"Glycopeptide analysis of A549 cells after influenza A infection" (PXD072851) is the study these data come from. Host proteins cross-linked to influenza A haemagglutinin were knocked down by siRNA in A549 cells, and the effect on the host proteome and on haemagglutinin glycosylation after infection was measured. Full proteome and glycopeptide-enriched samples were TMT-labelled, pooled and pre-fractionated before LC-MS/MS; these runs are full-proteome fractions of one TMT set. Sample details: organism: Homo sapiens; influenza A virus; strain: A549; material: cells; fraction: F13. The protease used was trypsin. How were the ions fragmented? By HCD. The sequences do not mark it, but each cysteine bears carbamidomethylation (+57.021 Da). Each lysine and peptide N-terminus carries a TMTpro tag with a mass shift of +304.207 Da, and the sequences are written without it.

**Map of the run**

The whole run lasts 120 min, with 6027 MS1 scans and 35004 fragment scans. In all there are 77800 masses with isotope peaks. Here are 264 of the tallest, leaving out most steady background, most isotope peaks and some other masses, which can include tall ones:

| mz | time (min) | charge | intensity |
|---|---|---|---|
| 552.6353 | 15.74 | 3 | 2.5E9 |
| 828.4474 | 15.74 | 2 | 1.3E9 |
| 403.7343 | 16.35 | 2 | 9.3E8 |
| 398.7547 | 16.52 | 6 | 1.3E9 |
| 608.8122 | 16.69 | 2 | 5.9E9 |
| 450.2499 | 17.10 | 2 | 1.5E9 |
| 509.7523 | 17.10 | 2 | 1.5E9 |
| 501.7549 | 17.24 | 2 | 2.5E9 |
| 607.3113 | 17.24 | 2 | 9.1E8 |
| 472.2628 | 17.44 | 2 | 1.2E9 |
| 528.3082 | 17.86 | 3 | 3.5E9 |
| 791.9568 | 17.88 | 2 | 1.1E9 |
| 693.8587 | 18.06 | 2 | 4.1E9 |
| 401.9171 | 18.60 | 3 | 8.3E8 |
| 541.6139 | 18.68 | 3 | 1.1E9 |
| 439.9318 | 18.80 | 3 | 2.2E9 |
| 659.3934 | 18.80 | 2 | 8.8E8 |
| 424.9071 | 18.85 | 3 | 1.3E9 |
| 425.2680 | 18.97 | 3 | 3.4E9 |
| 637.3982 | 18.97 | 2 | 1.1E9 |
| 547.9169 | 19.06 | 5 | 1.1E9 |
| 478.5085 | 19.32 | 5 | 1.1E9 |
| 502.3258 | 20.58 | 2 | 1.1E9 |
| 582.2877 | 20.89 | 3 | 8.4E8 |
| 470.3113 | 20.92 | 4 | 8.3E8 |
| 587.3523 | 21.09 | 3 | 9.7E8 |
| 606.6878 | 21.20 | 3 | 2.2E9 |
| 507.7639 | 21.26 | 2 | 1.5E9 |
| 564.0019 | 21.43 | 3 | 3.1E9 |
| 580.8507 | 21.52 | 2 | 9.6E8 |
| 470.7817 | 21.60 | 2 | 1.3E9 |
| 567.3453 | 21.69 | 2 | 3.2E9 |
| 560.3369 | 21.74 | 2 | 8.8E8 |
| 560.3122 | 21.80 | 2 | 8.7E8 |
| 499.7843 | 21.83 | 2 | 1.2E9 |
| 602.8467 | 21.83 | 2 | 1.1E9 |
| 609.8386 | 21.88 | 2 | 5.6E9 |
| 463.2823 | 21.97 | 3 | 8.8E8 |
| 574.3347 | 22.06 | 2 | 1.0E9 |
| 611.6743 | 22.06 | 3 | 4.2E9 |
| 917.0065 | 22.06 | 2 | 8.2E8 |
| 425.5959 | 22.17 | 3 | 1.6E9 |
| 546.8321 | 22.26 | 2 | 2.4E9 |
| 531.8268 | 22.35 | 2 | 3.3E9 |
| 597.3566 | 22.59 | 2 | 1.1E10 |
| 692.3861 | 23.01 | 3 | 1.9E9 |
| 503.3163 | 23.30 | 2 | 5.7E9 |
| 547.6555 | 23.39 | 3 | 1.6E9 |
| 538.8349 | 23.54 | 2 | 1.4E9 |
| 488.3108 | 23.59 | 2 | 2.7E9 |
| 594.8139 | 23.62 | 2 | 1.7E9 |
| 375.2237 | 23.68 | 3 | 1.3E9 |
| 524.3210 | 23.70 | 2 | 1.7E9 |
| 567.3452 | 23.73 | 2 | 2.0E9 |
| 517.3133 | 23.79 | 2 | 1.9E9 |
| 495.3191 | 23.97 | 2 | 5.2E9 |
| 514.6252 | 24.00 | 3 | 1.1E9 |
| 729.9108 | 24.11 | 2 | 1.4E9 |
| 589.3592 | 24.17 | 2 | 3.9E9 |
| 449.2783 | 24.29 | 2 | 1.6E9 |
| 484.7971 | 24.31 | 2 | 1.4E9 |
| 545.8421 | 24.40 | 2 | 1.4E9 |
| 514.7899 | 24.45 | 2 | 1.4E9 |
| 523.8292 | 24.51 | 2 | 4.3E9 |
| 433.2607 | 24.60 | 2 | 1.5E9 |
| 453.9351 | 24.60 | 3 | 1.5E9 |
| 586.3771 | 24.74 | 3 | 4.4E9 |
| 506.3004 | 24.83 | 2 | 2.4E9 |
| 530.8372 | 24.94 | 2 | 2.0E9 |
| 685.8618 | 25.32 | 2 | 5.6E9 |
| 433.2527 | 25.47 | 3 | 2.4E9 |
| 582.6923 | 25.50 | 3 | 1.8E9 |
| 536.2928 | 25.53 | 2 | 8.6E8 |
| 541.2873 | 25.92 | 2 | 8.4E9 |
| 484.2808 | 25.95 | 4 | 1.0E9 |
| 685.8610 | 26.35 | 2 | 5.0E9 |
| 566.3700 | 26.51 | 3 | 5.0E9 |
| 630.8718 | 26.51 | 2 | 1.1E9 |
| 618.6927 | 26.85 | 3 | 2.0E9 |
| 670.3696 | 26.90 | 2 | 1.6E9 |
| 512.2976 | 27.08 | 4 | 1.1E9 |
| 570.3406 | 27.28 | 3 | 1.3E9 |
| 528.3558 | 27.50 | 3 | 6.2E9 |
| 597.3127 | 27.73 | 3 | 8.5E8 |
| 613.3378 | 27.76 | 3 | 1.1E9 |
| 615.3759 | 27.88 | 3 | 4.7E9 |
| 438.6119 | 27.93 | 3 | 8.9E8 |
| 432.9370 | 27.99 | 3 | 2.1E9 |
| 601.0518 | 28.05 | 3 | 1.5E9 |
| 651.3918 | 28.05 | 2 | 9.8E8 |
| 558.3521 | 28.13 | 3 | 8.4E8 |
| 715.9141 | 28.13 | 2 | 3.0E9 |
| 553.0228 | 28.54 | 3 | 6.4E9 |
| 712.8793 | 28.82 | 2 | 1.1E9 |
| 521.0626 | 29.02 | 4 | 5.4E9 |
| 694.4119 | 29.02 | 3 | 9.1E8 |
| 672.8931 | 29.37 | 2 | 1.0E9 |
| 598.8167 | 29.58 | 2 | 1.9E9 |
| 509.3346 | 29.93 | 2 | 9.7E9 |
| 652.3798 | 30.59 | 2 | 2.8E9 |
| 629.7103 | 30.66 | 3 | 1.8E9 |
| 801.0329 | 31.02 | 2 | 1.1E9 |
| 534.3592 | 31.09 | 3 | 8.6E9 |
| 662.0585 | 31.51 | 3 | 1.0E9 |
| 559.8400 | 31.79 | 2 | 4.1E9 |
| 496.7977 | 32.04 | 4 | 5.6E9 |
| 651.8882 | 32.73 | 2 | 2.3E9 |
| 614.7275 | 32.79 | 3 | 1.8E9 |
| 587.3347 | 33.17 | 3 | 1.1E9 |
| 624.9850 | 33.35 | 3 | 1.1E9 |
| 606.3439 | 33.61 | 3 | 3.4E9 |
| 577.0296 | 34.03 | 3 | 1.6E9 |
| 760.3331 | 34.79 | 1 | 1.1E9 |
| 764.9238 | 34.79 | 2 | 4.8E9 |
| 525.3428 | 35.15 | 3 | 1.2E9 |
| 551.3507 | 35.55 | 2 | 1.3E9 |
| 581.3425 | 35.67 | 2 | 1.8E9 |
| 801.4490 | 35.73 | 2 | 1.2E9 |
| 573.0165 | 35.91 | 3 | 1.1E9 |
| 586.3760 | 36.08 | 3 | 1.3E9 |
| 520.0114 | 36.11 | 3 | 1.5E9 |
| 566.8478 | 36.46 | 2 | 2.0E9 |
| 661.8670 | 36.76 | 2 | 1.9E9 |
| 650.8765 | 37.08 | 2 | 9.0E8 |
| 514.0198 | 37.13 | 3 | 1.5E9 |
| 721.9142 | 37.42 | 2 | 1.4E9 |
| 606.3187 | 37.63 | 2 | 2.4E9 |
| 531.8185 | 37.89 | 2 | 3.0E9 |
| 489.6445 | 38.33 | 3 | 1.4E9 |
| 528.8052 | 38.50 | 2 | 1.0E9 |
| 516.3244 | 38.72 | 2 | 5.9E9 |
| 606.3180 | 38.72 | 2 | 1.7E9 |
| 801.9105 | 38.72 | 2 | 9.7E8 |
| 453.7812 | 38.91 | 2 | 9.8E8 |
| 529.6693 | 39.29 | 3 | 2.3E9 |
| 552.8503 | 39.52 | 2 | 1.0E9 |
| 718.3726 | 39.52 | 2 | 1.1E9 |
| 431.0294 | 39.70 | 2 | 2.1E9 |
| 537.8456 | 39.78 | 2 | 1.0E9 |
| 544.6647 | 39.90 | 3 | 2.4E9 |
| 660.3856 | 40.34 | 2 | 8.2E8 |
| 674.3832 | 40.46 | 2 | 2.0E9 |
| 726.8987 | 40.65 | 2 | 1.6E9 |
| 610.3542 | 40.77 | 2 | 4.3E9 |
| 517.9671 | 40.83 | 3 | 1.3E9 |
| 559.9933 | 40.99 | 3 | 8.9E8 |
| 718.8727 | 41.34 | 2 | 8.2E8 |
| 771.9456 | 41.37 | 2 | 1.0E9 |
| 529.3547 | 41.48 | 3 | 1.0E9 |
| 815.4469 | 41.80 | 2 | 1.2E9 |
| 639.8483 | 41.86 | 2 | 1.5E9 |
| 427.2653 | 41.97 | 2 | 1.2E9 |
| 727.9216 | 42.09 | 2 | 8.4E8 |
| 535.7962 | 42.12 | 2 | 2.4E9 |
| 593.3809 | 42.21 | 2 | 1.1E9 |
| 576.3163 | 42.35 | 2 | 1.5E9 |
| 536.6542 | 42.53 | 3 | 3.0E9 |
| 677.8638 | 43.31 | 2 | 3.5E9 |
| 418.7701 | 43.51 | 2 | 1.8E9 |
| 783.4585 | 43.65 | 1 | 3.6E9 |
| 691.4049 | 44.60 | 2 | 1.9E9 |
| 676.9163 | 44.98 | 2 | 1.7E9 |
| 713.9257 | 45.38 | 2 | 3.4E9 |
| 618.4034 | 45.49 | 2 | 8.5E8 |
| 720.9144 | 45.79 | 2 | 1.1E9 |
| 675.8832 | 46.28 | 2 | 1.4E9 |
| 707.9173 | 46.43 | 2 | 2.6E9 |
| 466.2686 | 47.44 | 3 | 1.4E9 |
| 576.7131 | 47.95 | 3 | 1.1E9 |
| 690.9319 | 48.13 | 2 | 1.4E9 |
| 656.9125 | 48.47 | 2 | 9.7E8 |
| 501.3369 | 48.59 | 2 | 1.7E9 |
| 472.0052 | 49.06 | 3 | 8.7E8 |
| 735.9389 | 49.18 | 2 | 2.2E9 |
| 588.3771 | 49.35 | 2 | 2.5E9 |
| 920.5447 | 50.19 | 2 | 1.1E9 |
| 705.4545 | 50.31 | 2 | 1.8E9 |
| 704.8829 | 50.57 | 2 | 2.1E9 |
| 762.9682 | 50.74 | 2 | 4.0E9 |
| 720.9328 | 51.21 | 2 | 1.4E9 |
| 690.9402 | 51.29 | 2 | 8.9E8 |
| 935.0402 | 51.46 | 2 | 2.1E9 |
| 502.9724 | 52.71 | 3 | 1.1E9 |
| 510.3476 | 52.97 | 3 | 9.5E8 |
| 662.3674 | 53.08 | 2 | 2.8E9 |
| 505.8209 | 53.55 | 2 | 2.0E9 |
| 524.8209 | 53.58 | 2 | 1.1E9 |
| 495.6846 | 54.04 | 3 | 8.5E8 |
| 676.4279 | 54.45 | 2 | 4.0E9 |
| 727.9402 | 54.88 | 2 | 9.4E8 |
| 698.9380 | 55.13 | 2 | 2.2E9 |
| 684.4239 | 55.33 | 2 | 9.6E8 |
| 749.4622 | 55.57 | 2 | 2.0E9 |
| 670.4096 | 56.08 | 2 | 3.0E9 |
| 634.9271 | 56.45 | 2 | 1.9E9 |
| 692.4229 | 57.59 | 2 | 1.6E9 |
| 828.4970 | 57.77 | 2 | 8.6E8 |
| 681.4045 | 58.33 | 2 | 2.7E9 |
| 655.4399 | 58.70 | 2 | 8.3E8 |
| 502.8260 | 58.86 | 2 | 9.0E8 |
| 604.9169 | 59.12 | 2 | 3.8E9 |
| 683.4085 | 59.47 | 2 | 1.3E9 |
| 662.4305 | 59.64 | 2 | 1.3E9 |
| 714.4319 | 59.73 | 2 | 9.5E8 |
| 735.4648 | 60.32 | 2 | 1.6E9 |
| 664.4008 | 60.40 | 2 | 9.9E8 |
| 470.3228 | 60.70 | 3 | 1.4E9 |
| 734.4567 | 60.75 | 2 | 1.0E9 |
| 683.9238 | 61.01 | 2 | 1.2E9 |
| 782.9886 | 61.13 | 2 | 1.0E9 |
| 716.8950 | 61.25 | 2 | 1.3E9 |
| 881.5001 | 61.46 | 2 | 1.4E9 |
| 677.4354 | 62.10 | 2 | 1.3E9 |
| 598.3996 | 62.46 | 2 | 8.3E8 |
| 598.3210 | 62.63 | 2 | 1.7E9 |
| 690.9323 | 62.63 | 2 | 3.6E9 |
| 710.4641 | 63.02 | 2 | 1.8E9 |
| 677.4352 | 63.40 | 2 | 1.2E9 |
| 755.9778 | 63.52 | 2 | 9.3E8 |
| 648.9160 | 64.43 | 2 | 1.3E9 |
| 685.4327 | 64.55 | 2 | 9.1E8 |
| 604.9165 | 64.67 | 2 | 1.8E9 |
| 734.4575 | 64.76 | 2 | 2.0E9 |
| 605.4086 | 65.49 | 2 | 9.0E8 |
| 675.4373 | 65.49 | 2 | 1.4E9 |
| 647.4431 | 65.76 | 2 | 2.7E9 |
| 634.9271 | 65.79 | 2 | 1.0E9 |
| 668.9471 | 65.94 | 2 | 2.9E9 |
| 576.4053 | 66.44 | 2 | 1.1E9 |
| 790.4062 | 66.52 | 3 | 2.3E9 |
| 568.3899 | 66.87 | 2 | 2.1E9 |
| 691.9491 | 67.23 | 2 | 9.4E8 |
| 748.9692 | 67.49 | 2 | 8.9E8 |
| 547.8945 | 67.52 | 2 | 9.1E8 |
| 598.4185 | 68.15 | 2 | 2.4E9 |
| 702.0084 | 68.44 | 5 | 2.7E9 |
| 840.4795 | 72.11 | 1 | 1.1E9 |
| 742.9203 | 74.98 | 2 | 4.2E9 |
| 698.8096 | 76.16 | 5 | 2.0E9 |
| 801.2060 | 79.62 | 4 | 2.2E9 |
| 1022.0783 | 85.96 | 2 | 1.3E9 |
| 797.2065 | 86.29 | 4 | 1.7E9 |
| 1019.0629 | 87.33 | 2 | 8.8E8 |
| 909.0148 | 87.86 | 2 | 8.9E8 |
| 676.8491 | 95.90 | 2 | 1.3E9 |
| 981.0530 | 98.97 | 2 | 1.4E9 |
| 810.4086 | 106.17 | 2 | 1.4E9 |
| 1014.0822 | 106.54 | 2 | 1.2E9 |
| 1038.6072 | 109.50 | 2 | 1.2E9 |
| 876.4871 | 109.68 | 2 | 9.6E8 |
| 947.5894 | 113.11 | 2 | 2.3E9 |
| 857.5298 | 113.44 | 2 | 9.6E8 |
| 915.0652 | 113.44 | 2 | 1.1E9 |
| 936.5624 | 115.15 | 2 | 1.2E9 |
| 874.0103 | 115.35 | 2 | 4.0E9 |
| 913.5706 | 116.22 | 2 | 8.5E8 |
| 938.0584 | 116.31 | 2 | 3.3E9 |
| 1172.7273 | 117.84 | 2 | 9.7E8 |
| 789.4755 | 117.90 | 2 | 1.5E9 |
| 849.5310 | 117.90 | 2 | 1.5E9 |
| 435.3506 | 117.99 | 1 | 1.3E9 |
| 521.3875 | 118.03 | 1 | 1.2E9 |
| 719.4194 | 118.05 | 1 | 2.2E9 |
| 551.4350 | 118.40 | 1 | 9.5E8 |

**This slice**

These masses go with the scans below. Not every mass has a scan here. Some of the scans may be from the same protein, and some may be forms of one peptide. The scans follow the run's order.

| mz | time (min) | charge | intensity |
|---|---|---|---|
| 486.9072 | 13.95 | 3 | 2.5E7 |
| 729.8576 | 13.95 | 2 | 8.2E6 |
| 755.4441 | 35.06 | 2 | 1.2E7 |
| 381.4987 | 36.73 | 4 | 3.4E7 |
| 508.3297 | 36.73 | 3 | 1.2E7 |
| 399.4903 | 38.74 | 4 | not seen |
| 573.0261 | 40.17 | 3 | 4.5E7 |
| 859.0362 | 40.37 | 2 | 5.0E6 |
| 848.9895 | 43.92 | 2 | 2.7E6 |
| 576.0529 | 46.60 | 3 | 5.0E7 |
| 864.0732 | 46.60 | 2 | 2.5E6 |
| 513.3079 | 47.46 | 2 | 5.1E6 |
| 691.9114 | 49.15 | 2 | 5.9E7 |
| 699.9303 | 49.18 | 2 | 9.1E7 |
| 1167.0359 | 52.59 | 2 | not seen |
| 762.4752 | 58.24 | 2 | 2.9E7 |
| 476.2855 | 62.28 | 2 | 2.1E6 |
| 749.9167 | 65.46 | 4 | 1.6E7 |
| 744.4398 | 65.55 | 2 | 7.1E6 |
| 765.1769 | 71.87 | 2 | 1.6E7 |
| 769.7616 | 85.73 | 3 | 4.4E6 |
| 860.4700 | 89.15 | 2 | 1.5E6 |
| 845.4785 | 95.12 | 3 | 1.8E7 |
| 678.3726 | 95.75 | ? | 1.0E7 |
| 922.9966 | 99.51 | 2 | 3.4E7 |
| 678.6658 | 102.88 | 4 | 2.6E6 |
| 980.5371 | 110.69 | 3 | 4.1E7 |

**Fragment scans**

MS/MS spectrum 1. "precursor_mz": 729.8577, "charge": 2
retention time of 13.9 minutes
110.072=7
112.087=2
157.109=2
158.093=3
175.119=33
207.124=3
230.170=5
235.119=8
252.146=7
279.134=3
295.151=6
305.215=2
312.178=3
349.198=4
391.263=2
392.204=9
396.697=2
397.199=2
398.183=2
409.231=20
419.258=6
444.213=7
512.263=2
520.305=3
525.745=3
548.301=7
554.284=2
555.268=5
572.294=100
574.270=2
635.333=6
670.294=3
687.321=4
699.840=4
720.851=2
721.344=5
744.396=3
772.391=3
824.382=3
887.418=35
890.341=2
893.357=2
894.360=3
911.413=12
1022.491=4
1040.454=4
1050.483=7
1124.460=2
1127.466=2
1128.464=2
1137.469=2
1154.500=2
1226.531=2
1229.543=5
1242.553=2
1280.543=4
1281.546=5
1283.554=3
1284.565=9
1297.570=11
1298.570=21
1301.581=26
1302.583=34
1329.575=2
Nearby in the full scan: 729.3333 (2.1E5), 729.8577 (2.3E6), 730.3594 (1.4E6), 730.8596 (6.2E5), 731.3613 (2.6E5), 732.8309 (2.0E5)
Peptide candidates:
1. NESHDYPHR, 0.99
Source protein: Tyrosine-protein phosphatase non-receptor type 2 (PTPN2, P17706)
Peak identities: {"175.119": "y1+", "312.178": "y2+", "409.231": "y3+", "572.294": "y4+", "687.321": "y5+", "824.382": "y6+", "911.413": "y7+", "1040.454": "y8+", "419.258": "b1+", "548.301": "b2+", "635.333": "b3+", "772.391": "b4+", "887.418": "b5+", "444.213": "b5++", "1050.483": "b6+", "525.745": "b6++", "574.270": "b7++", "157.109": "y1-H2O+", "158.093": "y1-NH3+", "295.151": "y2-NH3+", "392.204": "y3-NH3+", "554.284": "y4-H2O+", "555.268": "y4-NH3+", "670.294": "y5-NH3+", "391.263": "a1+", "520.305": "a2+", "744.396": "a4+", "1022.491": "a6+", "720.851": "precursor-H2O++", "721.344": "precursor-NH3++", "207.124": "int PH-CO", "235.119": "int PH", "398.183": "int YPH", "110.072": "immonium H", "112.087": "immonium R-NH3", "305.215": "cleaved tag"}

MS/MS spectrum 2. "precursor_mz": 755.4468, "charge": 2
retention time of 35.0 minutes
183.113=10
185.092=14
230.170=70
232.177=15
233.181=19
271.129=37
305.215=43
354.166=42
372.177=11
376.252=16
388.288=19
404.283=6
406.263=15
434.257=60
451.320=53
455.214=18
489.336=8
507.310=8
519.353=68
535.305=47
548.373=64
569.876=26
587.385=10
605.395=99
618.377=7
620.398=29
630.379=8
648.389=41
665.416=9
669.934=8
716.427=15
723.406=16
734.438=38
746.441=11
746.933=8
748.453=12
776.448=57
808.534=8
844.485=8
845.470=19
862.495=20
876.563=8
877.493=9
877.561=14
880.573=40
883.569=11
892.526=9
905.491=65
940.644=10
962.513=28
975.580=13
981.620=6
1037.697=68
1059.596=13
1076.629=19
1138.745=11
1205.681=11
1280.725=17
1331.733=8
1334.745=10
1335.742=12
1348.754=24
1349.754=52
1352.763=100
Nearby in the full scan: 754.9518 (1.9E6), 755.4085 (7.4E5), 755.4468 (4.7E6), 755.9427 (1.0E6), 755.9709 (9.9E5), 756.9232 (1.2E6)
Peptide candidates:
1. ETLQEGPK, 0.99
Source protein: DNA excision repair protein ERCC-6-like (ERCC6L, Q2NKX8)
Peak identities: {"451.320": "y1+", "548.373": "y2+", "605.395": "y3+", "734.438": "y4+", "862.495": "y5+", "975.580": "y6+", "1076.629": "y7+", "434.257": "b1+", "535.305": "b2+", "648.389": "b3+", "776.448": "b4+", "905.491": "b5+", "962.513": "b6+", "587.385": "y3-H2O+", "716.427": "y4-H2O+", "844.485": "y5-H2O+", "845.470": "y5-NH3+", "1059.596": "y7-NH3+", "630.379": "b3-H2O+", "406.263": "a1+", "507.310": "a2+", "620.398": "a3+", "748.453": "a4+", "877.493": "a5+", "746.441": "precursor-H2O++", "746.933": "precursor-NH3++", "305.215": "cleaved tag"}

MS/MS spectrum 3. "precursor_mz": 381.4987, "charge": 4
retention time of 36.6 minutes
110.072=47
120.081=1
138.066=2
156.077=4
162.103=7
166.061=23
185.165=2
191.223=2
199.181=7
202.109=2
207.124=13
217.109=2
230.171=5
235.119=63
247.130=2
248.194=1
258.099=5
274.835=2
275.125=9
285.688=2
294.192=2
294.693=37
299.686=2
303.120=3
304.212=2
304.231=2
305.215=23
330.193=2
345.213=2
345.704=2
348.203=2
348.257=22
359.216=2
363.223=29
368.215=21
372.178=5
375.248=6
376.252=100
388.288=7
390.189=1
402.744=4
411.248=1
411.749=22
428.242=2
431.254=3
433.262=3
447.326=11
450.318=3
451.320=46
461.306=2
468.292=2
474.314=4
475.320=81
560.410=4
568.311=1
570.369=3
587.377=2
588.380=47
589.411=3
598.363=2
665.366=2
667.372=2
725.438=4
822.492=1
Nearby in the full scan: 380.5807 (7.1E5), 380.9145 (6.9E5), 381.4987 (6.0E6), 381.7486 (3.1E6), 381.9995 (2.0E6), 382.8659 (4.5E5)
Peptide candidates:
1. AVLIPHHK, 0.99
Source protein: SEC23-interacting protein (SEC23IP, Q9Y6Y8)
Peak identities: {"451.320": "y1+", "588.380": "y2+", "294.693": "y2++", "725.438": "y3+", "363.223": "y3++", "822.492": "y4+", "411.749": "y4++", "274.835": "y4+++", "468.292": "y5++", "376.252": "b1+", "475.320": "b2+", "570.369": "y2-H2O+", "348.257": "a1+", "447.326": "a2+", "560.410": "a3+", "207.124": "int PH-CO", "235.119": "int PH", "247.130": "int HH-CO", "275.125": "int HH", "348.203": "int IPH", "372.178": "int PHH", "110.072": "immonium H", "305.215": "cleaved tag"}

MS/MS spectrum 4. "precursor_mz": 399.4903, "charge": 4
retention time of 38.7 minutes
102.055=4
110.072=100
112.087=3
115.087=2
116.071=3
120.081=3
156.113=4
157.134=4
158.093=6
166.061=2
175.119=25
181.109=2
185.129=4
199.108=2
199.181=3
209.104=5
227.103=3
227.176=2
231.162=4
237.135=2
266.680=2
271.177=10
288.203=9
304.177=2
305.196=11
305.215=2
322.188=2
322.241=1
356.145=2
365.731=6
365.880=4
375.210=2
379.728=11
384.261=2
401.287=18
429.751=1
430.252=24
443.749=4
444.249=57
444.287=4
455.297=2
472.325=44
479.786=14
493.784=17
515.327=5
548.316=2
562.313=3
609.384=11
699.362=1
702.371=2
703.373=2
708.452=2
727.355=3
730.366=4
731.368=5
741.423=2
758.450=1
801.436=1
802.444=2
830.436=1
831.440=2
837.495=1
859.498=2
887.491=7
Peptide candidates:
1. RAPEEVHALLR, 0.99
Source protein: Protein C-mannosyl-transferase DPY19L3 (DPY19L3, Q6ZPD9)
Peak identities: {"175.119": "y1+", "288.203": "y2+", "401.287": "y3+", "472.325": "y4+", "609.384": "y5+", "305.196": "y5++", "708.452": "y6+", "837.495": "y7+", "231.162": "b1++", "266.680": "b2++", "758.450": "b4+", "379.728": "b4++", "887.491": "b5+", "444.249": "b5++", "493.784": "b6++", "562.313": "b7++", "375.210": "b7+++", "158.093": "y1-NH3+", "271.177": "y2-NH3+", "384.261": "y3-NH3+", "455.297": "y4-NH3+", "515.327": "b2-NH3+", "741.423": "b4-NH3+", "859.498": "a5+", "157.134": "int AL-CO", "181.109": "int HA-CO", "185.129": "int AL", "199.108": "int PE-CO", "199.181": "int LL-CO", "209.104": "int HA", "227.103": "int PE", "227.176": "int LL", "237.135": "int VH", "322.188": "int HAL", "356.145": "int PEE", "102.055": "immonium E", "110.072": "immonium H", "112.087": "immonium R-NH3", "305.215": "cleaved tag"}

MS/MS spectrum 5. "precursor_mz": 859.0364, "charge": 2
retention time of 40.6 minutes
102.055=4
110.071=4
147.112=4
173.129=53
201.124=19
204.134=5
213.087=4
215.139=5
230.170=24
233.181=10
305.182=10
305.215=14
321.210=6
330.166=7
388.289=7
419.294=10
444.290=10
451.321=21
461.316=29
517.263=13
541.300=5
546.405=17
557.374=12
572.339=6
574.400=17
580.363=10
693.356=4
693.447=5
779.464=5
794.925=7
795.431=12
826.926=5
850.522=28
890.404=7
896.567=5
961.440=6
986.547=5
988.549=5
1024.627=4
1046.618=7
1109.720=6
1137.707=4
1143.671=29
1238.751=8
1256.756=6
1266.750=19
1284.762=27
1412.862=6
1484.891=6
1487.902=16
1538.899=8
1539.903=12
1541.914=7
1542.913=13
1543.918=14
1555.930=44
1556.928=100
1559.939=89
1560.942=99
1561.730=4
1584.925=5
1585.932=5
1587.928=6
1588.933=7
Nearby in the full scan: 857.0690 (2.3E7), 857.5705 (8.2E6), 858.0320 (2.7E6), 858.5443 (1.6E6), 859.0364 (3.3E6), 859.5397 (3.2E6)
Peptide candidates:
1. RLPPQQIEK, 0.99
Source protein: F-actin-capping protein subunit beta (CAPZB, P47756)
Peak identities: {"451.321": "y1+", "580.363": "y2+", "693.447": "y3+", "1046.618": "y6+", "1143.671": "y7+", "572.339": "y7++", "1256.756": "y8+", "461.316": "b1+", "574.400": "b2+", "896.567": "b5+", "1024.627": "b6+", "1137.707": "b7+", "1266.750": "b8+", "1238.751": "y8-H2O+", "557.374": "b2-NH3+", "546.405": "a2+", "1109.720": "a7+", "850.522": "precursor-NH3++", "693.356": "int PPQQIE", "102.055": "immonium E", "305.215": "cleaved tag"}

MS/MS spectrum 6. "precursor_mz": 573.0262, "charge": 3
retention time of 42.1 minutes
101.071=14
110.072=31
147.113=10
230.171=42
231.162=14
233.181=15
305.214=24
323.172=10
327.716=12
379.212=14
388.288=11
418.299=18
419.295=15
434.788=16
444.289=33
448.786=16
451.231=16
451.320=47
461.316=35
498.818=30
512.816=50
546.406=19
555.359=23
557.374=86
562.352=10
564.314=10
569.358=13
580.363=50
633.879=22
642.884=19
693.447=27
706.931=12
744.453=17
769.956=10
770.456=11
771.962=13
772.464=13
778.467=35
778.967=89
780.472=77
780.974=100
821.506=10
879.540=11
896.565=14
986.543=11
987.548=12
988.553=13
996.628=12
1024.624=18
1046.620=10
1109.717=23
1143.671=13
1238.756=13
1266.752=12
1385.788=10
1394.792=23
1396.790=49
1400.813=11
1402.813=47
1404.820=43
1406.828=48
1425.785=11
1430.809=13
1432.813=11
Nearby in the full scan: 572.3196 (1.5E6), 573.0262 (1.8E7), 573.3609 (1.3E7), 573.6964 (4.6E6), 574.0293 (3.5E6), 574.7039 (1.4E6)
Same neutral mass as scan 5, in a different charge state, but 2 min later. Recurring here: scan 5's b5+, b6+, b8+, y1+, y2+, y3+, y6+ and y7+.
Peptide candidates:
1. RLPPQQIEK, 0.99
Source protein: F-actin-capping protein subunit beta (CAPZB, P47756)
Peak identities: {"451.320": "y1+", "580.363": "y2+", "693.447": "y3+", "821.506": "y4+", "1046.620": "y6+", "1143.671": "y7+", "461.316": "b1+", "231.162": "b1++", "896.565": "b5+", "448.786": "b5++", "1024.624": "b6+", "512.816": "b6++", "569.358": "b7++", "1266.752": "b8+", "633.879": "b8++", "562.352": "y2-H2O+", "557.374": "b2-NH3+", "327.716": "b3-NH3++", "879.540": "b5-NH3+", "546.406": "a2+", "996.628": "a6+", "1238.756": "a8+", "323.172": "int PPQ", "451.231": "int PPQQ", "564.314": "int PPQQI", "101.071": "immonium Q", "305.214": "cleaved tag"}

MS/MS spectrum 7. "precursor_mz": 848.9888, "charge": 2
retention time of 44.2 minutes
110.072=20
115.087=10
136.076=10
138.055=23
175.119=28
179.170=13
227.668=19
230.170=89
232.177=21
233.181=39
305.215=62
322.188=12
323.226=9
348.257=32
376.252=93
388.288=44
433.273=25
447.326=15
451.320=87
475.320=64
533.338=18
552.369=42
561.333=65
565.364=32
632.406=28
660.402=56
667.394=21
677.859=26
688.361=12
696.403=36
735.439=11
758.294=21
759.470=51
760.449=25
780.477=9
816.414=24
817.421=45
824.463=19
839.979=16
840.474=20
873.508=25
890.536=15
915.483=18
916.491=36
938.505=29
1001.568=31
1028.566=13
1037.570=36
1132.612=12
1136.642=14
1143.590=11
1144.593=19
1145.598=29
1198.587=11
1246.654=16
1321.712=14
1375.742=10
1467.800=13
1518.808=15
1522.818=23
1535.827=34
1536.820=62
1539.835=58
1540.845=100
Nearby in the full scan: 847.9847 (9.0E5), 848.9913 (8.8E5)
Peptide candidates:
1. AGQVVNQMNK, 0.99
Source protein: BMP-2-inducible protein kinase (BMP2K, Q9NSY1)
Peak identities: {"451.320": "y1+", "565.364": "y2+", "696.403": "y3+", "824.463": "y4+", "938.505": "y5+", "1037.570": "y6+", "1136.642": "y7+", "1321.712": "y9+", "376.252": "b1+", "433.273": "b2+", "561.333": "b3+", "660.402": "b4+", "759.470": "b5+", "873.508": "b6+", "1001.568": "b7+", "1132.612": "b8+", "1246.654": "b9+", "348.257": "a1+", "533.338": "a3+", "632.406": "a4+", "839.979": "precursor-H2O++", "840.474": "precursor-NH3++", "305.215": "cleaved tag"}

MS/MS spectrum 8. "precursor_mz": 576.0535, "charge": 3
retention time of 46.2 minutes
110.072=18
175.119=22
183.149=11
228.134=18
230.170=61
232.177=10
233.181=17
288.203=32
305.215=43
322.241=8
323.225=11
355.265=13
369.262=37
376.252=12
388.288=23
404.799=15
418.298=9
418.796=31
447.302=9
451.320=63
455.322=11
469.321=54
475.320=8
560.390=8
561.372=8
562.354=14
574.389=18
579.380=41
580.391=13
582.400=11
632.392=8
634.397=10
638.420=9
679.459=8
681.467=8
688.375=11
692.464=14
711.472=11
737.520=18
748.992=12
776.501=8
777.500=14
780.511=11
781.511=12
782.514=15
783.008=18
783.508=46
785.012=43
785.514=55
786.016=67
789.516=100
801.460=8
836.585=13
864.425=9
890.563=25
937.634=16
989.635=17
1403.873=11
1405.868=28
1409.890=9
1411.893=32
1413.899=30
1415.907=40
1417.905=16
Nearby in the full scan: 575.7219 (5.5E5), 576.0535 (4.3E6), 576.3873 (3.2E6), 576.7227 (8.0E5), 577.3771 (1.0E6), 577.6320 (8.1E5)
Peptide candidates:
1. KVTPLQK, 0.99
Source protein: FAST kinase domain-containing protein 4 (TBRG4, Q969Z0)
Peak identities: {"451.320": "y1+", "579.380": "y2+", "692.464": "y3+", "789.516": "y4+", "890.563": "y5+", "989.635": "y6+", "737.520": "b1+", "369.262": "b1++", "836.585": "b2+", "418.796": "b2++", "937.634": "b3+", "469.321": "b3++", "574.389": "b5++", "638.420": "b6++", "561.372": "y2-H2O+", "562.354": "y2-NH3+", "305.215": "cleaved tag"}

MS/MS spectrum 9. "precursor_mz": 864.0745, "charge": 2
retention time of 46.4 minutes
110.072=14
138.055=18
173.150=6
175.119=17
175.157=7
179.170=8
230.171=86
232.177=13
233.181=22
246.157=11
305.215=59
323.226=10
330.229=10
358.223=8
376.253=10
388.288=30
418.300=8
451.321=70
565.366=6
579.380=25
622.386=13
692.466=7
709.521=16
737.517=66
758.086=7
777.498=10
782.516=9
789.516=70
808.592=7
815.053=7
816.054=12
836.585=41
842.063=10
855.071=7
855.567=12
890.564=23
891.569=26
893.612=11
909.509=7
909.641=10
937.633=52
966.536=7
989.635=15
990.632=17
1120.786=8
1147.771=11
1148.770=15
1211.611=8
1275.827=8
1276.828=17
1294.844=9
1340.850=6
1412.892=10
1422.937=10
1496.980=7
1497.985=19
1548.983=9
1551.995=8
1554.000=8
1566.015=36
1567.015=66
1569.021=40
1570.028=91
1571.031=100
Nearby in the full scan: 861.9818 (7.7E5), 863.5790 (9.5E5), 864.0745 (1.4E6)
Peptide candidates:
1. KVTPLQK via the M+1 peak, 0.99
Source protein: FAST kinase domain-containing protein 4 (TBRG4, Q969Z0)
Peak identities: {"451.321": "y1+", "579.380": "y2+", "692.466": "y3+", "789.516": "y4+", "890.564": "y5+", "989.635": "y6+", "737.517": "b1+", "836.585": "b2+", "937.633": "b3+", "1147.771": "b5+", "1275.827": "b6+", "709.521": "a1+", "808.592": "a2+", "909.641": "a3+", "305.215": "cleaved tag", "891.569": "y5+ isotope", "990.632": "y6+ isotope", "1148.770": "b5+ isotope", "1276.828": "b6+ isotope"}

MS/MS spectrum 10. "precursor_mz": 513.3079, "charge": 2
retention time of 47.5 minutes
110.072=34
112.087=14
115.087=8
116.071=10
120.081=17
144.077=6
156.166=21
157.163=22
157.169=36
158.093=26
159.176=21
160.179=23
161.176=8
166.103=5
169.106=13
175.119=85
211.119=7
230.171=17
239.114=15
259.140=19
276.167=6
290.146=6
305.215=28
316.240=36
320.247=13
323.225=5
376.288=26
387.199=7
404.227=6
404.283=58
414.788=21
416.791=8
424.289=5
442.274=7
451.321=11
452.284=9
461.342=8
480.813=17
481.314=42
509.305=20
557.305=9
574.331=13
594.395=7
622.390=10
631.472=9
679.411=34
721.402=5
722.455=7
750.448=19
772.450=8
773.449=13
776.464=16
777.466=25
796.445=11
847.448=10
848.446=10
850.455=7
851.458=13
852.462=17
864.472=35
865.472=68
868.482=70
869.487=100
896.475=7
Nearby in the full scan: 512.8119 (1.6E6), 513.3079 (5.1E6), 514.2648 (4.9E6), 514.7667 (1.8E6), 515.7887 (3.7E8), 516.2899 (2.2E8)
Peptide candidates:
1. FGLGATR, 0.99
Source protein: Protein C-mannosyl-transferase DPY19L3 (DPY19L3, Q6ZPD9)
Peak identities: {"175.119": "y1+", "276.167": "y2+", "404.227": "y4+", "574.331": "y6+", "452.284": "b1+", "509.305": "b2+", "622.390": "b3+", "679.411": "b4+", "750.448": "b5+", "158.093": "y1-NH3+", "259.140": "y2-NH3+", "387.199": "y4-NH3+", "557.305": "y6-NH3+", "424.289": "a1+", "481.314": "a2+", "594.395": "a3+", "722.455": "a5+", "112.087": "immonium R-NH3", "120.081": "immonium F", "305.215": "cleaved tag"}

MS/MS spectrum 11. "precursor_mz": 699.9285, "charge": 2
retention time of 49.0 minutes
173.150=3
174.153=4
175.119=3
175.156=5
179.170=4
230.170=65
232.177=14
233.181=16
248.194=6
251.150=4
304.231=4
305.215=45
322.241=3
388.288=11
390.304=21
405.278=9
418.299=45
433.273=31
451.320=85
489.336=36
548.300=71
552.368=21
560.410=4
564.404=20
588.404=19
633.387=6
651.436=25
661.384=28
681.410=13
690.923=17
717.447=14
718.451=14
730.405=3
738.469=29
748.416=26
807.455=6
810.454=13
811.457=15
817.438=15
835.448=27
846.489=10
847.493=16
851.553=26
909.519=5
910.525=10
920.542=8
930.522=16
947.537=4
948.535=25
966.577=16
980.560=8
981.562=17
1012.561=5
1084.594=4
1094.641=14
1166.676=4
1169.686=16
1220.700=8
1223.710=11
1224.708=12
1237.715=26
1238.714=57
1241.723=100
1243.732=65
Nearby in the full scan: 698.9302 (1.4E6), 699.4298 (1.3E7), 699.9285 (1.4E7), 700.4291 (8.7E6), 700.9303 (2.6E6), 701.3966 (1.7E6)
Peptide candidates:
1. QDLSSIK, 0.99
Source protein: DNA excision repair protein ERCC-6-like (ERCC6L, Q2NKX8)
Peak identities: {"451.320": "y1+", "564.404": "y2+", "651.436": "y3+", "738.469": "y4+", "851.553": "y5+", "966.577": "y6+", "433.273": "b1+", "548.300": "b2+", "661.384": "b3+", "748.416": "b4+", "835.448": "b5+", "948.535": "b6+", "730.405": "b4-H2O+", "817.438": "b5-H2O+", "930.522": "b6-H2O+", "405.278": "a1+", "633.387": "a3+", "807.455": "a5+", "920.542": "a6+", "690.923": "precursor-H2O++", "305.215": "cleaved tag"}

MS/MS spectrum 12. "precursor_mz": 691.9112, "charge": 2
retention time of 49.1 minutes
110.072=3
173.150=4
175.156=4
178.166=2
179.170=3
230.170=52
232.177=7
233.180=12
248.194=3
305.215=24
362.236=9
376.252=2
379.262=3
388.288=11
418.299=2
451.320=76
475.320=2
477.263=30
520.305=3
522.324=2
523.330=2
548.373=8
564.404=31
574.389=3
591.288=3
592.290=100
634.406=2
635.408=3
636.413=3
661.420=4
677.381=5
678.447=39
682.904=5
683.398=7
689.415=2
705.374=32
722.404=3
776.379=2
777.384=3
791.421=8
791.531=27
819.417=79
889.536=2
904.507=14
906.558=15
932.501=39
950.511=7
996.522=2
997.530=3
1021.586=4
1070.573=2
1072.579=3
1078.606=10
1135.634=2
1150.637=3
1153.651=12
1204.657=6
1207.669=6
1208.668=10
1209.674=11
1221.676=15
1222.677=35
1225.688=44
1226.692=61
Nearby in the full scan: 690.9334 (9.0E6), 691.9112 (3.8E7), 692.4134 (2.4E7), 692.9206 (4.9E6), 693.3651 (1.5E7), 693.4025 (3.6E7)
Peptide candidates:
1. GDDINIK, 0.99
Source protein: Tyrosine-protein phosphatase non-receptor type 2 (PTPN2, P17706)
Peak identities: {"451.320": "y1+", "564.404": "y2+", "678.447": "y3+", "791.531": "y4+", "906.558": "y5+", "1021.586": "y6+", "362.236": "b1+", "477.263": "b2+", "592.290": "b3+", "705.374": "b4+", "819.417": "b5+", "932.501": "b6+", "661.420": "y3-NH3+", "889.536": "y5-NH3+", "677.381": "a4+", "791.421": "a5+", "904.507": "a6+", "682.904": "precursor-H2O++", "683.398": "precursor-NH3++", "305.215": "cleaved tag"}

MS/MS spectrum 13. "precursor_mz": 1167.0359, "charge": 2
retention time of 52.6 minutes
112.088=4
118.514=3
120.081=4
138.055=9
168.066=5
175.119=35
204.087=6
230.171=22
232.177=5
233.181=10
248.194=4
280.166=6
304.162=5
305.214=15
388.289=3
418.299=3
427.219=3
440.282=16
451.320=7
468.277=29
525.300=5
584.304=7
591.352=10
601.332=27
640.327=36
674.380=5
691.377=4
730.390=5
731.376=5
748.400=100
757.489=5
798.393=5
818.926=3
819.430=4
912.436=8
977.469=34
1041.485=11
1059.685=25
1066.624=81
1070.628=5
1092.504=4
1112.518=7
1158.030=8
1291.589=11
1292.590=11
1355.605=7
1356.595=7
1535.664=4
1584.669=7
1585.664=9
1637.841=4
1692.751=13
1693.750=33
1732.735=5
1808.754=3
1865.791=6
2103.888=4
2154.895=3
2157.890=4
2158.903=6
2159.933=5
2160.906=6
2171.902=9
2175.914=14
Peptide candidates:
1. YGDGTNEAQ(deam)DNDFPTVER, 0.95
Source protein: Up-regulator of cell proliferation (URGCP, Q8TCY9)
Peak identities: {"175.119": "y1+", "304.162": "y2+", "601.332": "y5+", "748.400": "y6+", "977.469": "y8+", "1092.504": "y9+", "1292.590": "y11+", "1535.664": "y13+", "1693.750": "y15+", "1808.754": "y16+", "1865.791": "y17+", "468.277": "b1+", "525.300": "b2+", "640.327": "b3+", "798.393": "b5+", "912.436": "b6+", "1041.485": "b7+", "1112.518": "b8+", "1356.595": "b10+", "1585.664": "b12+", "1732.735": "b13+", "584.304": "y5-NH3+", "730.390": "y6-H2O+", "731.376": "y6-NH3+", "440.282": "a1+", "1158.030": "precursor-H2O++", "427.219": "int PTVE", "112.088": "immonium R-NH3", "120.081": "immonium F", "305.214": "cleaved tag"}

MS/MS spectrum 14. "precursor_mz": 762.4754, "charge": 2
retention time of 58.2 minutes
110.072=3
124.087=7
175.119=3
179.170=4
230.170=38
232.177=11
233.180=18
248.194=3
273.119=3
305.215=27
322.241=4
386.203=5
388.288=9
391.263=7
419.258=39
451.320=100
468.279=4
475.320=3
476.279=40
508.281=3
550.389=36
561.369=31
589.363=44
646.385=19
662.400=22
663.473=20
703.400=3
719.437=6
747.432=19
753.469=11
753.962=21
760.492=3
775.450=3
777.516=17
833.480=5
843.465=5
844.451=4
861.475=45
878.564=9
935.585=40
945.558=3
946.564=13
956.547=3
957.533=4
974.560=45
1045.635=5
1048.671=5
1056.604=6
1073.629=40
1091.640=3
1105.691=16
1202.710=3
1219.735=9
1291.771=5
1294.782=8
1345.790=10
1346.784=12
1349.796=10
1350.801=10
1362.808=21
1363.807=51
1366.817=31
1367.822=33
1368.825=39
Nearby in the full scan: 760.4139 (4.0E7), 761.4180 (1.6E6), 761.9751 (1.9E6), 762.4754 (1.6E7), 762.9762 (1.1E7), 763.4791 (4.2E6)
Peptide candidates:
1. NGIGTNLVK, 0.99
Source protein: N-alpha-acetyltransferase 30 (NAA30, Q147X3)
Peak identities: {"451.320": "y1+", "550.389": "y2+", "663.473": "y3+", "777.516": "y4+", "878.564": "y5+", "935.585": "y6+", "1048.671": "y7+", "1105.691": "y8+", "419.258": "b1+", "476.279": "b2+", "589.363": "b3+", "646.385": "b4+", "747.432": "b5+", "861.475": "b6+", "974.560": "b7+", "1073.629": "b8+", "760.492": "y4-NH3+", "843.465": "b6-H2O+", "844.451": "b6-NH3+", "956.547": "b7-H2O+", "957.533": "b7-NH3+", "1056.604": "b8-NH3+", "391.263": "a1+", "561.369": "a3+", "719.437": "a5+", "833.480": "a6+", "946.564": "a7+", "1045.635": "a8+", "753.469": "precursor-H2O++", "753.962": "precursor-NH3++", "273.119": "int GTN", "386.203": "int IGTN", "305.215": "cleaved tag"}

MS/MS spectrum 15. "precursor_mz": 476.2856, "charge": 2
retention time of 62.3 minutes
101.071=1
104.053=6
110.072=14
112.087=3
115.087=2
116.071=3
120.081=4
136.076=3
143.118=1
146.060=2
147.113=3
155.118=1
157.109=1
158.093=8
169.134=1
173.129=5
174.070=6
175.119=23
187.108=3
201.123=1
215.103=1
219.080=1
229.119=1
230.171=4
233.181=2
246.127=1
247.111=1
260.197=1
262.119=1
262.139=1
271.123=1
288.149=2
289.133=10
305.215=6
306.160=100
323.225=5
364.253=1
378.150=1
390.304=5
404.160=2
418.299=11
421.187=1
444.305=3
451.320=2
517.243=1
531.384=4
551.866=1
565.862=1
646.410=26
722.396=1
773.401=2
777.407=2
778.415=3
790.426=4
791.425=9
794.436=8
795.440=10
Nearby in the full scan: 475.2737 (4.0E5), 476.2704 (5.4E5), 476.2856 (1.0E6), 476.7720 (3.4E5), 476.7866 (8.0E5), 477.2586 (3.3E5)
Peptide candidates: no confident match

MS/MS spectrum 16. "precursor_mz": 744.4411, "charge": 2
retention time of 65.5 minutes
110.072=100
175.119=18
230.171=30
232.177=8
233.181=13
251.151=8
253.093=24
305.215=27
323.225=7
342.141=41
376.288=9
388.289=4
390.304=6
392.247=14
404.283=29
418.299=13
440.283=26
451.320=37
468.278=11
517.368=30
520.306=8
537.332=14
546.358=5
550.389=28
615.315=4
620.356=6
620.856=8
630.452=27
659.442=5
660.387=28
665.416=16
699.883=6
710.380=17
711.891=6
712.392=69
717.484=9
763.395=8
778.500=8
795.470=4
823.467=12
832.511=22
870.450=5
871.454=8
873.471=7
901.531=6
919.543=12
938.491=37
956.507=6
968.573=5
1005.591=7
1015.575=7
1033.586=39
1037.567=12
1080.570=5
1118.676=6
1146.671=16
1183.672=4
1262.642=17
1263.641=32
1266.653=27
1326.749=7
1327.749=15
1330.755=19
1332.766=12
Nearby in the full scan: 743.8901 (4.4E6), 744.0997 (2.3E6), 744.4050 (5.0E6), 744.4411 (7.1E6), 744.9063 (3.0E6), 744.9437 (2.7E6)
Peptide candidates:
1. SQW(kyn)LDVK, 0.90
Source protein: Glutathione S-transferase Mu 3 (GSTM3, P21266)
Peak identities: {"451.320": "y1+", "550.389": "y2+", "665.416": "y3+", "778.500": "y4+", "968.573": "y5+", "392.247": "b1+", "520.306": "b2+", "710.380": "b3+", "823.467": "b4+", "938.491": "b5+", "1037.567": "b6+", "795.470": "a4+", "305.215": "cleaved tag"}

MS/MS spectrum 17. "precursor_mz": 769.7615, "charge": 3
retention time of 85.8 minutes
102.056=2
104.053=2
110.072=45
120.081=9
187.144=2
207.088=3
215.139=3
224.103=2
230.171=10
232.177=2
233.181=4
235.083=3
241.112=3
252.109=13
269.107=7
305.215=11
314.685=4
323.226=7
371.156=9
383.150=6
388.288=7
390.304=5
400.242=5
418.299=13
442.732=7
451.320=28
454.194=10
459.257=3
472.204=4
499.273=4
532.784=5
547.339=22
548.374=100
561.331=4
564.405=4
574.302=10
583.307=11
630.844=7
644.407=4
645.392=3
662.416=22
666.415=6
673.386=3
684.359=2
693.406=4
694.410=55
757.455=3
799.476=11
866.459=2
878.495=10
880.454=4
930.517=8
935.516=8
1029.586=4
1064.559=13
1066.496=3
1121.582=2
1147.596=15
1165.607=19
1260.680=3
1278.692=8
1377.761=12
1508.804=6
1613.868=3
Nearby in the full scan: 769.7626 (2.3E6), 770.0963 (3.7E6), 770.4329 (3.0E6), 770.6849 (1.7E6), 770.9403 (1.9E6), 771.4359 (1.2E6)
Peptide candidates:
1. LEFPSGETIVMHNPK, 0.99
Source protein: SEC23-interacting protein (SEC23IP, Q9Y6Y8)
Peak identities: {"451.320": "y1+", "548.374": "y2+", "662.416": "y3+", "799.476": "y4+", "400.242": "y4++", "930.517": "y5+", "1029.586": "y6+", "1613.868": "y12+", "418.299": "b1+", "547.339": "b2+", "694.410": "b3+", "878.495": "b5+", "935.516": "b6+", "1064.559": "b7+", "1165.607": "b8+", "1278.692": "b9+", "1377.761": "b10+", "1508.804": "b11+", "880.454": "b13++", "644.407": "y3-H2O+", "645.392": "y3-NH3+", "1147.596": "b8-H2O+", "1260.680": "b9-H2O+", "390.304": "a1+", "666.415": "a3+", "187.144": "int TI-CO", "215.139": "int TI", "241.112": "int MH-CO", "252.109": "int HN", "269.107": "int MH", "371.156": "int PSGE", "383.150": "int MHN", "472.204": "int PSGET", "102.056": "immonium E", "104.053": "immonium M", "110.072": "immonium H", "120.081": "immonium F", "305.215": "cleaved tag"}

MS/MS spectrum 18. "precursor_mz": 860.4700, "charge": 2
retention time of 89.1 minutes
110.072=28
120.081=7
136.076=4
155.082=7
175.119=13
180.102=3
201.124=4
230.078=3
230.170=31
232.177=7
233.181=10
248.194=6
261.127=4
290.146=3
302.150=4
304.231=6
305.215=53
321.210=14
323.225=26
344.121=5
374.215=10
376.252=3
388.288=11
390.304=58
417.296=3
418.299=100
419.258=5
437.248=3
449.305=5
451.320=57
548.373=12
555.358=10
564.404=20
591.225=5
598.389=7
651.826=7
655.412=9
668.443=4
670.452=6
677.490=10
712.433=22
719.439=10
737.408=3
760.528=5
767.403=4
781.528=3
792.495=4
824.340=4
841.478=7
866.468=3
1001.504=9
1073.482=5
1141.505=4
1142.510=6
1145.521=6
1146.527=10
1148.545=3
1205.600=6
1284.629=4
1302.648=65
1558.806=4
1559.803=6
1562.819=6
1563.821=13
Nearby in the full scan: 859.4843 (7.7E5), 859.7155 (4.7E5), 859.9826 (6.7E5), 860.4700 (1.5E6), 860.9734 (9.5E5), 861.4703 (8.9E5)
Peptide candidates:
1. IPGFCEGGFK, 0.90
Source protein: Serine incorporator 3 (SERINC3, Q13530)
Peak identities: {"451.320": "y1+", "598.389": "y2+", "655.412": "y3+", "712.433": "y4+", "841.478": "y5+", "1001.504": "y6+", "1205.600": "y8+", "1302.648": "y9+", "651.826": "y9++", "418.299": "b1+", "719.439": "b4+", "1284.629": "y9-H2O+", "390.304": "a1+", "155.082": "int PG", "302.150": "int PGF", "591.225": "int PGFCE", "120.081": "immonium F", "305.215": "cleaved tag"}

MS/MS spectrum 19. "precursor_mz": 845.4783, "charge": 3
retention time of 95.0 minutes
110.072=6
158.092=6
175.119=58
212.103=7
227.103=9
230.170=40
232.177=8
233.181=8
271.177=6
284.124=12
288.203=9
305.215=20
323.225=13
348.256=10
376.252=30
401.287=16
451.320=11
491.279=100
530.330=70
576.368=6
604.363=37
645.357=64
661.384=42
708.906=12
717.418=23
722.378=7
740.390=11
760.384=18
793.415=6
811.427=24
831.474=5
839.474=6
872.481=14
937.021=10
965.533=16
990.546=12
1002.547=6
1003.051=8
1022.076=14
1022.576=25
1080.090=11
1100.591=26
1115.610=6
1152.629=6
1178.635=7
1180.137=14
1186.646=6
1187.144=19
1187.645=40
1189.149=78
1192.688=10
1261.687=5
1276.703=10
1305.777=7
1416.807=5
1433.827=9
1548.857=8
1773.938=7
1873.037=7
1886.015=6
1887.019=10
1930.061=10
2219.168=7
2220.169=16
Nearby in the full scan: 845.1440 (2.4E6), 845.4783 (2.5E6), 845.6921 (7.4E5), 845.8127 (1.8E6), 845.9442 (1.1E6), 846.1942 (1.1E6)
Peptide candidates:
1. ADIGPNLDQLKDDEILR via the M+1 peak, 0.99
Source protein: DNA excision repair protein ERCC-6-like (ERCC6L, Q2NKX8)
Peak identities: {"175.119": "y1+", "288.203": "y2+", "401.287": "y3+", "530.330": "y4+", "645.357": "y5+", "760.384": "y6+", "1192.688": "y7+", "1305.777": "y8+", "1433.827": "y9+", "717.418": "y9++", "1548.857": "y10+", "831.474": "y11++", "1873.037": "y13+", "937.021": "y13++", "1930.061": "y14+", "965.533": "y14++", "1022.076": "y15++", "376.252": "b1+", "491.279": "b2+", "604.363": "b3+", "661.384": "b4+", "872.481": "b6+", "1100.591": "b8+", "1002.547": "b13++", "158.092": "y1-NH3+", "271.177": "y2-NH3+", "1416.807": "y9-NH3+", "708.906": "y9-NH3++", "348.256": "a1+", "576.368": "a3+", "839.474": "precursor-NH3+++", "212.103": "int PN", "305.215": "cleaved tag", "1003.051": "b13++ isotope", "1022.576": "y15++ isotope"}

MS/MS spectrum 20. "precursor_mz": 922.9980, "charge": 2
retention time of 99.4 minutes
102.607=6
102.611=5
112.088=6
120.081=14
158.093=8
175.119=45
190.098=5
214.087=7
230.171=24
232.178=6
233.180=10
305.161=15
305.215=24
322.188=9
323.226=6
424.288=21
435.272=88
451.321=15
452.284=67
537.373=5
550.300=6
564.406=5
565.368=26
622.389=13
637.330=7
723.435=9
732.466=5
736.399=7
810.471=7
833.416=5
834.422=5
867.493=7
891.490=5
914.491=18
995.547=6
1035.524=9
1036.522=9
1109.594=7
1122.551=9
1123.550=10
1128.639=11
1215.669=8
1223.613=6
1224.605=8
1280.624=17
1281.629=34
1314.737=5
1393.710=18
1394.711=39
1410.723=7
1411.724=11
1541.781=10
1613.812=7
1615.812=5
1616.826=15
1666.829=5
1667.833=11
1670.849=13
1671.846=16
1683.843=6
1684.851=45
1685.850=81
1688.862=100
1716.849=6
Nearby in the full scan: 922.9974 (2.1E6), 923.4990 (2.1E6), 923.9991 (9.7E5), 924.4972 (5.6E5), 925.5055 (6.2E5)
Peptide candidates:
1. FLGTSGQNVSDIFR, 0.99
Source protein: DNA polymerase delta subunit 2 (POLD2, P49005)
Peak identities: {"175.119": "y1+", "322.188": "y2+", "435.272": "y3+", "550.300": "y4+", "637.330": "y5+", "736.399": "y6+", "1035.524": "y9+", "1122.551": "y10+", "1223.613": "y11+", "1280.624": "y12+", "1393.710": "y13+", "452.284": "b1+", "565.368": "b2+", "622.389": "b3+", "723.435": "b4+", "810.471": "b5+", "867.493": "b6+", "995.547": "b7+", "1109.594": "b8+", "1410.723": "b11+", "158.093": "y1-NH3+", "305.161": "y2-NH3+", "833.416": "y7-NH3+", "424.288": "a1+", "537.373": "a2+", "914.491": "precursor-NH3++", "112.088": "immonium R-NH3", "120.081": "immonium F", "305.215": "cleaved tag", "834.422": "y7-NH3+ isotope", "1036.522": "y9+ isotope", "1123.550": "y10+ isotope", "1411.724": "b11+ isotope"}

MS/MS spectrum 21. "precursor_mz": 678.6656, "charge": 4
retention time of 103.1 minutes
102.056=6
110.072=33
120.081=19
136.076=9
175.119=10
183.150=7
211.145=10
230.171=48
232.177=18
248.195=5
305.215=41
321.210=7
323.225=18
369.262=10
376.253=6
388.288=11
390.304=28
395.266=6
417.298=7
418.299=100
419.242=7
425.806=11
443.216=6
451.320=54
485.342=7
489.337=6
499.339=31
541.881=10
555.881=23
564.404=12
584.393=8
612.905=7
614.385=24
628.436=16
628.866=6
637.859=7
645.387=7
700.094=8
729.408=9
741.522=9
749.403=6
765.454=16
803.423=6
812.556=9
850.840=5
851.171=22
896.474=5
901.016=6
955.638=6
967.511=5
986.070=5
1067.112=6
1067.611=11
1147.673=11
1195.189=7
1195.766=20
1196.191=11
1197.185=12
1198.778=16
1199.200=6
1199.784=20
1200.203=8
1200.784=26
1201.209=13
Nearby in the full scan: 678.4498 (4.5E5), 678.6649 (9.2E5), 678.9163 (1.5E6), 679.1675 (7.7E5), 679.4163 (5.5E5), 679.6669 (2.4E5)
Peptide candidates: not identified

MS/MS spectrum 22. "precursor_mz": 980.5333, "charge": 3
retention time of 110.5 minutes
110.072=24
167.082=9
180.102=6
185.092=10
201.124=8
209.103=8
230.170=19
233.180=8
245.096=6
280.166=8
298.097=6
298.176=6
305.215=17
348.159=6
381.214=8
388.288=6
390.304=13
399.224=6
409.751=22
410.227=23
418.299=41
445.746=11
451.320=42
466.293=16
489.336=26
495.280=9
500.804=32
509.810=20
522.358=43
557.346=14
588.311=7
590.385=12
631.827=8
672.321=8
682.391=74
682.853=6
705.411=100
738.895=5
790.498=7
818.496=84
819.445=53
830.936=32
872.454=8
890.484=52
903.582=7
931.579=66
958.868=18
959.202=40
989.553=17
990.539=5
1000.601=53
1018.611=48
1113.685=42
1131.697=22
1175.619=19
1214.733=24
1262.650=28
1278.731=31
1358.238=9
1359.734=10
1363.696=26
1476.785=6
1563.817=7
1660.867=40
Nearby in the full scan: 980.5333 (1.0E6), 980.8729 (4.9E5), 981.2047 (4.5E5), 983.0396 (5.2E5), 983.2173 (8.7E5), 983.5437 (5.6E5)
Peptide candidates:
1. LATDLLSLM(ox)PSLTSGEVAHCAK via the M+1 peak, 0.99
Source protein: FAST kinase domain-containing protein 4 (TBRG4, Q969Z0)
Peak identities: {"451.320": "y1+", "522.358": "y2+", "682.391": "y3+", "819.445": "y4+", "410.227": "y4++", "890.484": "y5+", "445.746": "y5++", "989.553": "y6+", "495.280": "y6++", "1175.619": "y8+", "588.311": "y8++", "1262.650": "y9+", "631.827": "y9++", "1363.696": "y10+", "1476.785": "y11+", "738.895": "y11++", "1563.817": "y12+", "1660.867": "y13+", "830.936": "y13++", "418.299": "b1+", "489.336": "b2+", "590.385": "b3+", "705.411": "b4+", "818.496": "b5+", "931.579": "b6+", "1018.611": "b7+", "1131.697": "b8+", "1278.731": "b9+", "1000.601": "b7-H2O+", "1113.685": "b8-H2O+", "1214.733": "b9-CH4SO+", "390.304": "a1+", "790.498": "a5+", "903.582": "a6+", "958.868": "precursor-CH4SO+++", "167.082": "int PS-H2O", "185.092": "int PS", "201.124": "int LS", "209.103": "int AH", "245.096": "int M(ox)P", "280.166": "int PSL-H2O", "298.097": "int HC", "298.176": "int PSL", "348.159": "int SLM(ox)", "399.224": "int PSLT", "110.072": "immonium H", "305.215": "cleaved tag", "959.202": "precursor-CH4SO+++ isotope"}

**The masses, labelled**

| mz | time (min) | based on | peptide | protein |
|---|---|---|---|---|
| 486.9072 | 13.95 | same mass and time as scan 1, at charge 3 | NESHDYPHR | PTPN2 |
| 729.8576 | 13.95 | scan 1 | NESHDYPHR | PTPN2 |
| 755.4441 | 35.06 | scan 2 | ETLQEGPK | ERCC6L |
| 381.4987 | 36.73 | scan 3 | AVLIPHHK | SEC23IP |
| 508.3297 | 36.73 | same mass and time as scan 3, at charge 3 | AVLIPHHK | SEC23IP |
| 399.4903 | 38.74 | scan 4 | RAPEEVHALLR | DPY19L3 |
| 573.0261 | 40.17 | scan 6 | RLPPQQIEK | CAPZB |
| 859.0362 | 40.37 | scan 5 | RLPPQQIEK | CAPZB |
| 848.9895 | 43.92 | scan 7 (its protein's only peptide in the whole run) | AGQVVNQMNK | BMP2K (rests on one peptide) |
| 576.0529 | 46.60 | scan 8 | KVTPLQK | TBRG4 |
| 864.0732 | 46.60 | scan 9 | KVTPLQK via the M+1 peak | TBRG4 |
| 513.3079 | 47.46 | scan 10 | FGLGATR | DPY19L3 |
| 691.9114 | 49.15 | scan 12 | GDDINIK | PTPN2 |
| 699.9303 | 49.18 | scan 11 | QDLSSIK | ERCC6L |
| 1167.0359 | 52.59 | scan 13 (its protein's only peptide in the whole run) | YGDGTNEAQ(deam)DNDFPTVER | URGCP (rests on one peptide) |
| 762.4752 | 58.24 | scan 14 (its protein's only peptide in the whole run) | NGIGTNLVK | NAA30 (rests on one peptide) |
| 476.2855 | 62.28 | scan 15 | unlabelled | - |
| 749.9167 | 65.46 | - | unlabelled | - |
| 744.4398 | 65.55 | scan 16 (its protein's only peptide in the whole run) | SQW(kyn)LDVK | GSTM3 (rests on one peptide) |
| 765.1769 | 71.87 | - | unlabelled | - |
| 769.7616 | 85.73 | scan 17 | LEFPSGETIVMHNPK | SEC23IP |
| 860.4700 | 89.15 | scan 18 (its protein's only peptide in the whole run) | IPGFCEGGFK | SERINC3 (rests on one peptide) |
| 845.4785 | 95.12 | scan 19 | ADIGPNLDQLKDDEILR via the M+1 peak | ERCC6L |
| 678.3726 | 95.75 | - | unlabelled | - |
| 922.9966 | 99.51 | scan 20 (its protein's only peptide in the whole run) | FLGTSGQNVSDIFR | POLD2 (rests on one peptide) |
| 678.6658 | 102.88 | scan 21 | unlabelled | - |
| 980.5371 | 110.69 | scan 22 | LATDLLSLM(ox)PSLTSGEVAHCAK via the M+1 peak | TBRG4 |

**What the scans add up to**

- Scans 1 and 12: 2 peptides of Tyrosine-protein phosphatase non-receptor type 2 (PTPN2, P17706). These scans cover residues 27-35 and 239-245 of its 415 residues.
- Scans 2, 11 and 19: 3 peptides of DNA excision repair protein ERCC-6-like (ERCC6L, Q2NKX8). These scans cover residues 787-793, 846-853 and 875-891 of its 1250 residues.
- Scans 3 and 17: 2 peptides of SEC23-interacting protein (SEC23IP, Q9Y6Y8). These scans cover residues 383-397 and 843-850 of its 1000 residues.
- Scans 4 and 10: 2 peptides of Protein C-mannosyl-transferase DPY19L3 (DPY19L3, Q6ZPD9). These scans cover residues 382-388 and 618-628 of its 716 residues.
- Scans 8, 9 and 22: 2 peptides of FAST kinase domain-containing protein 4 (TBRG4, Q969Z0). These scans cover residues 316-337 and 488-494 of its 631 residues.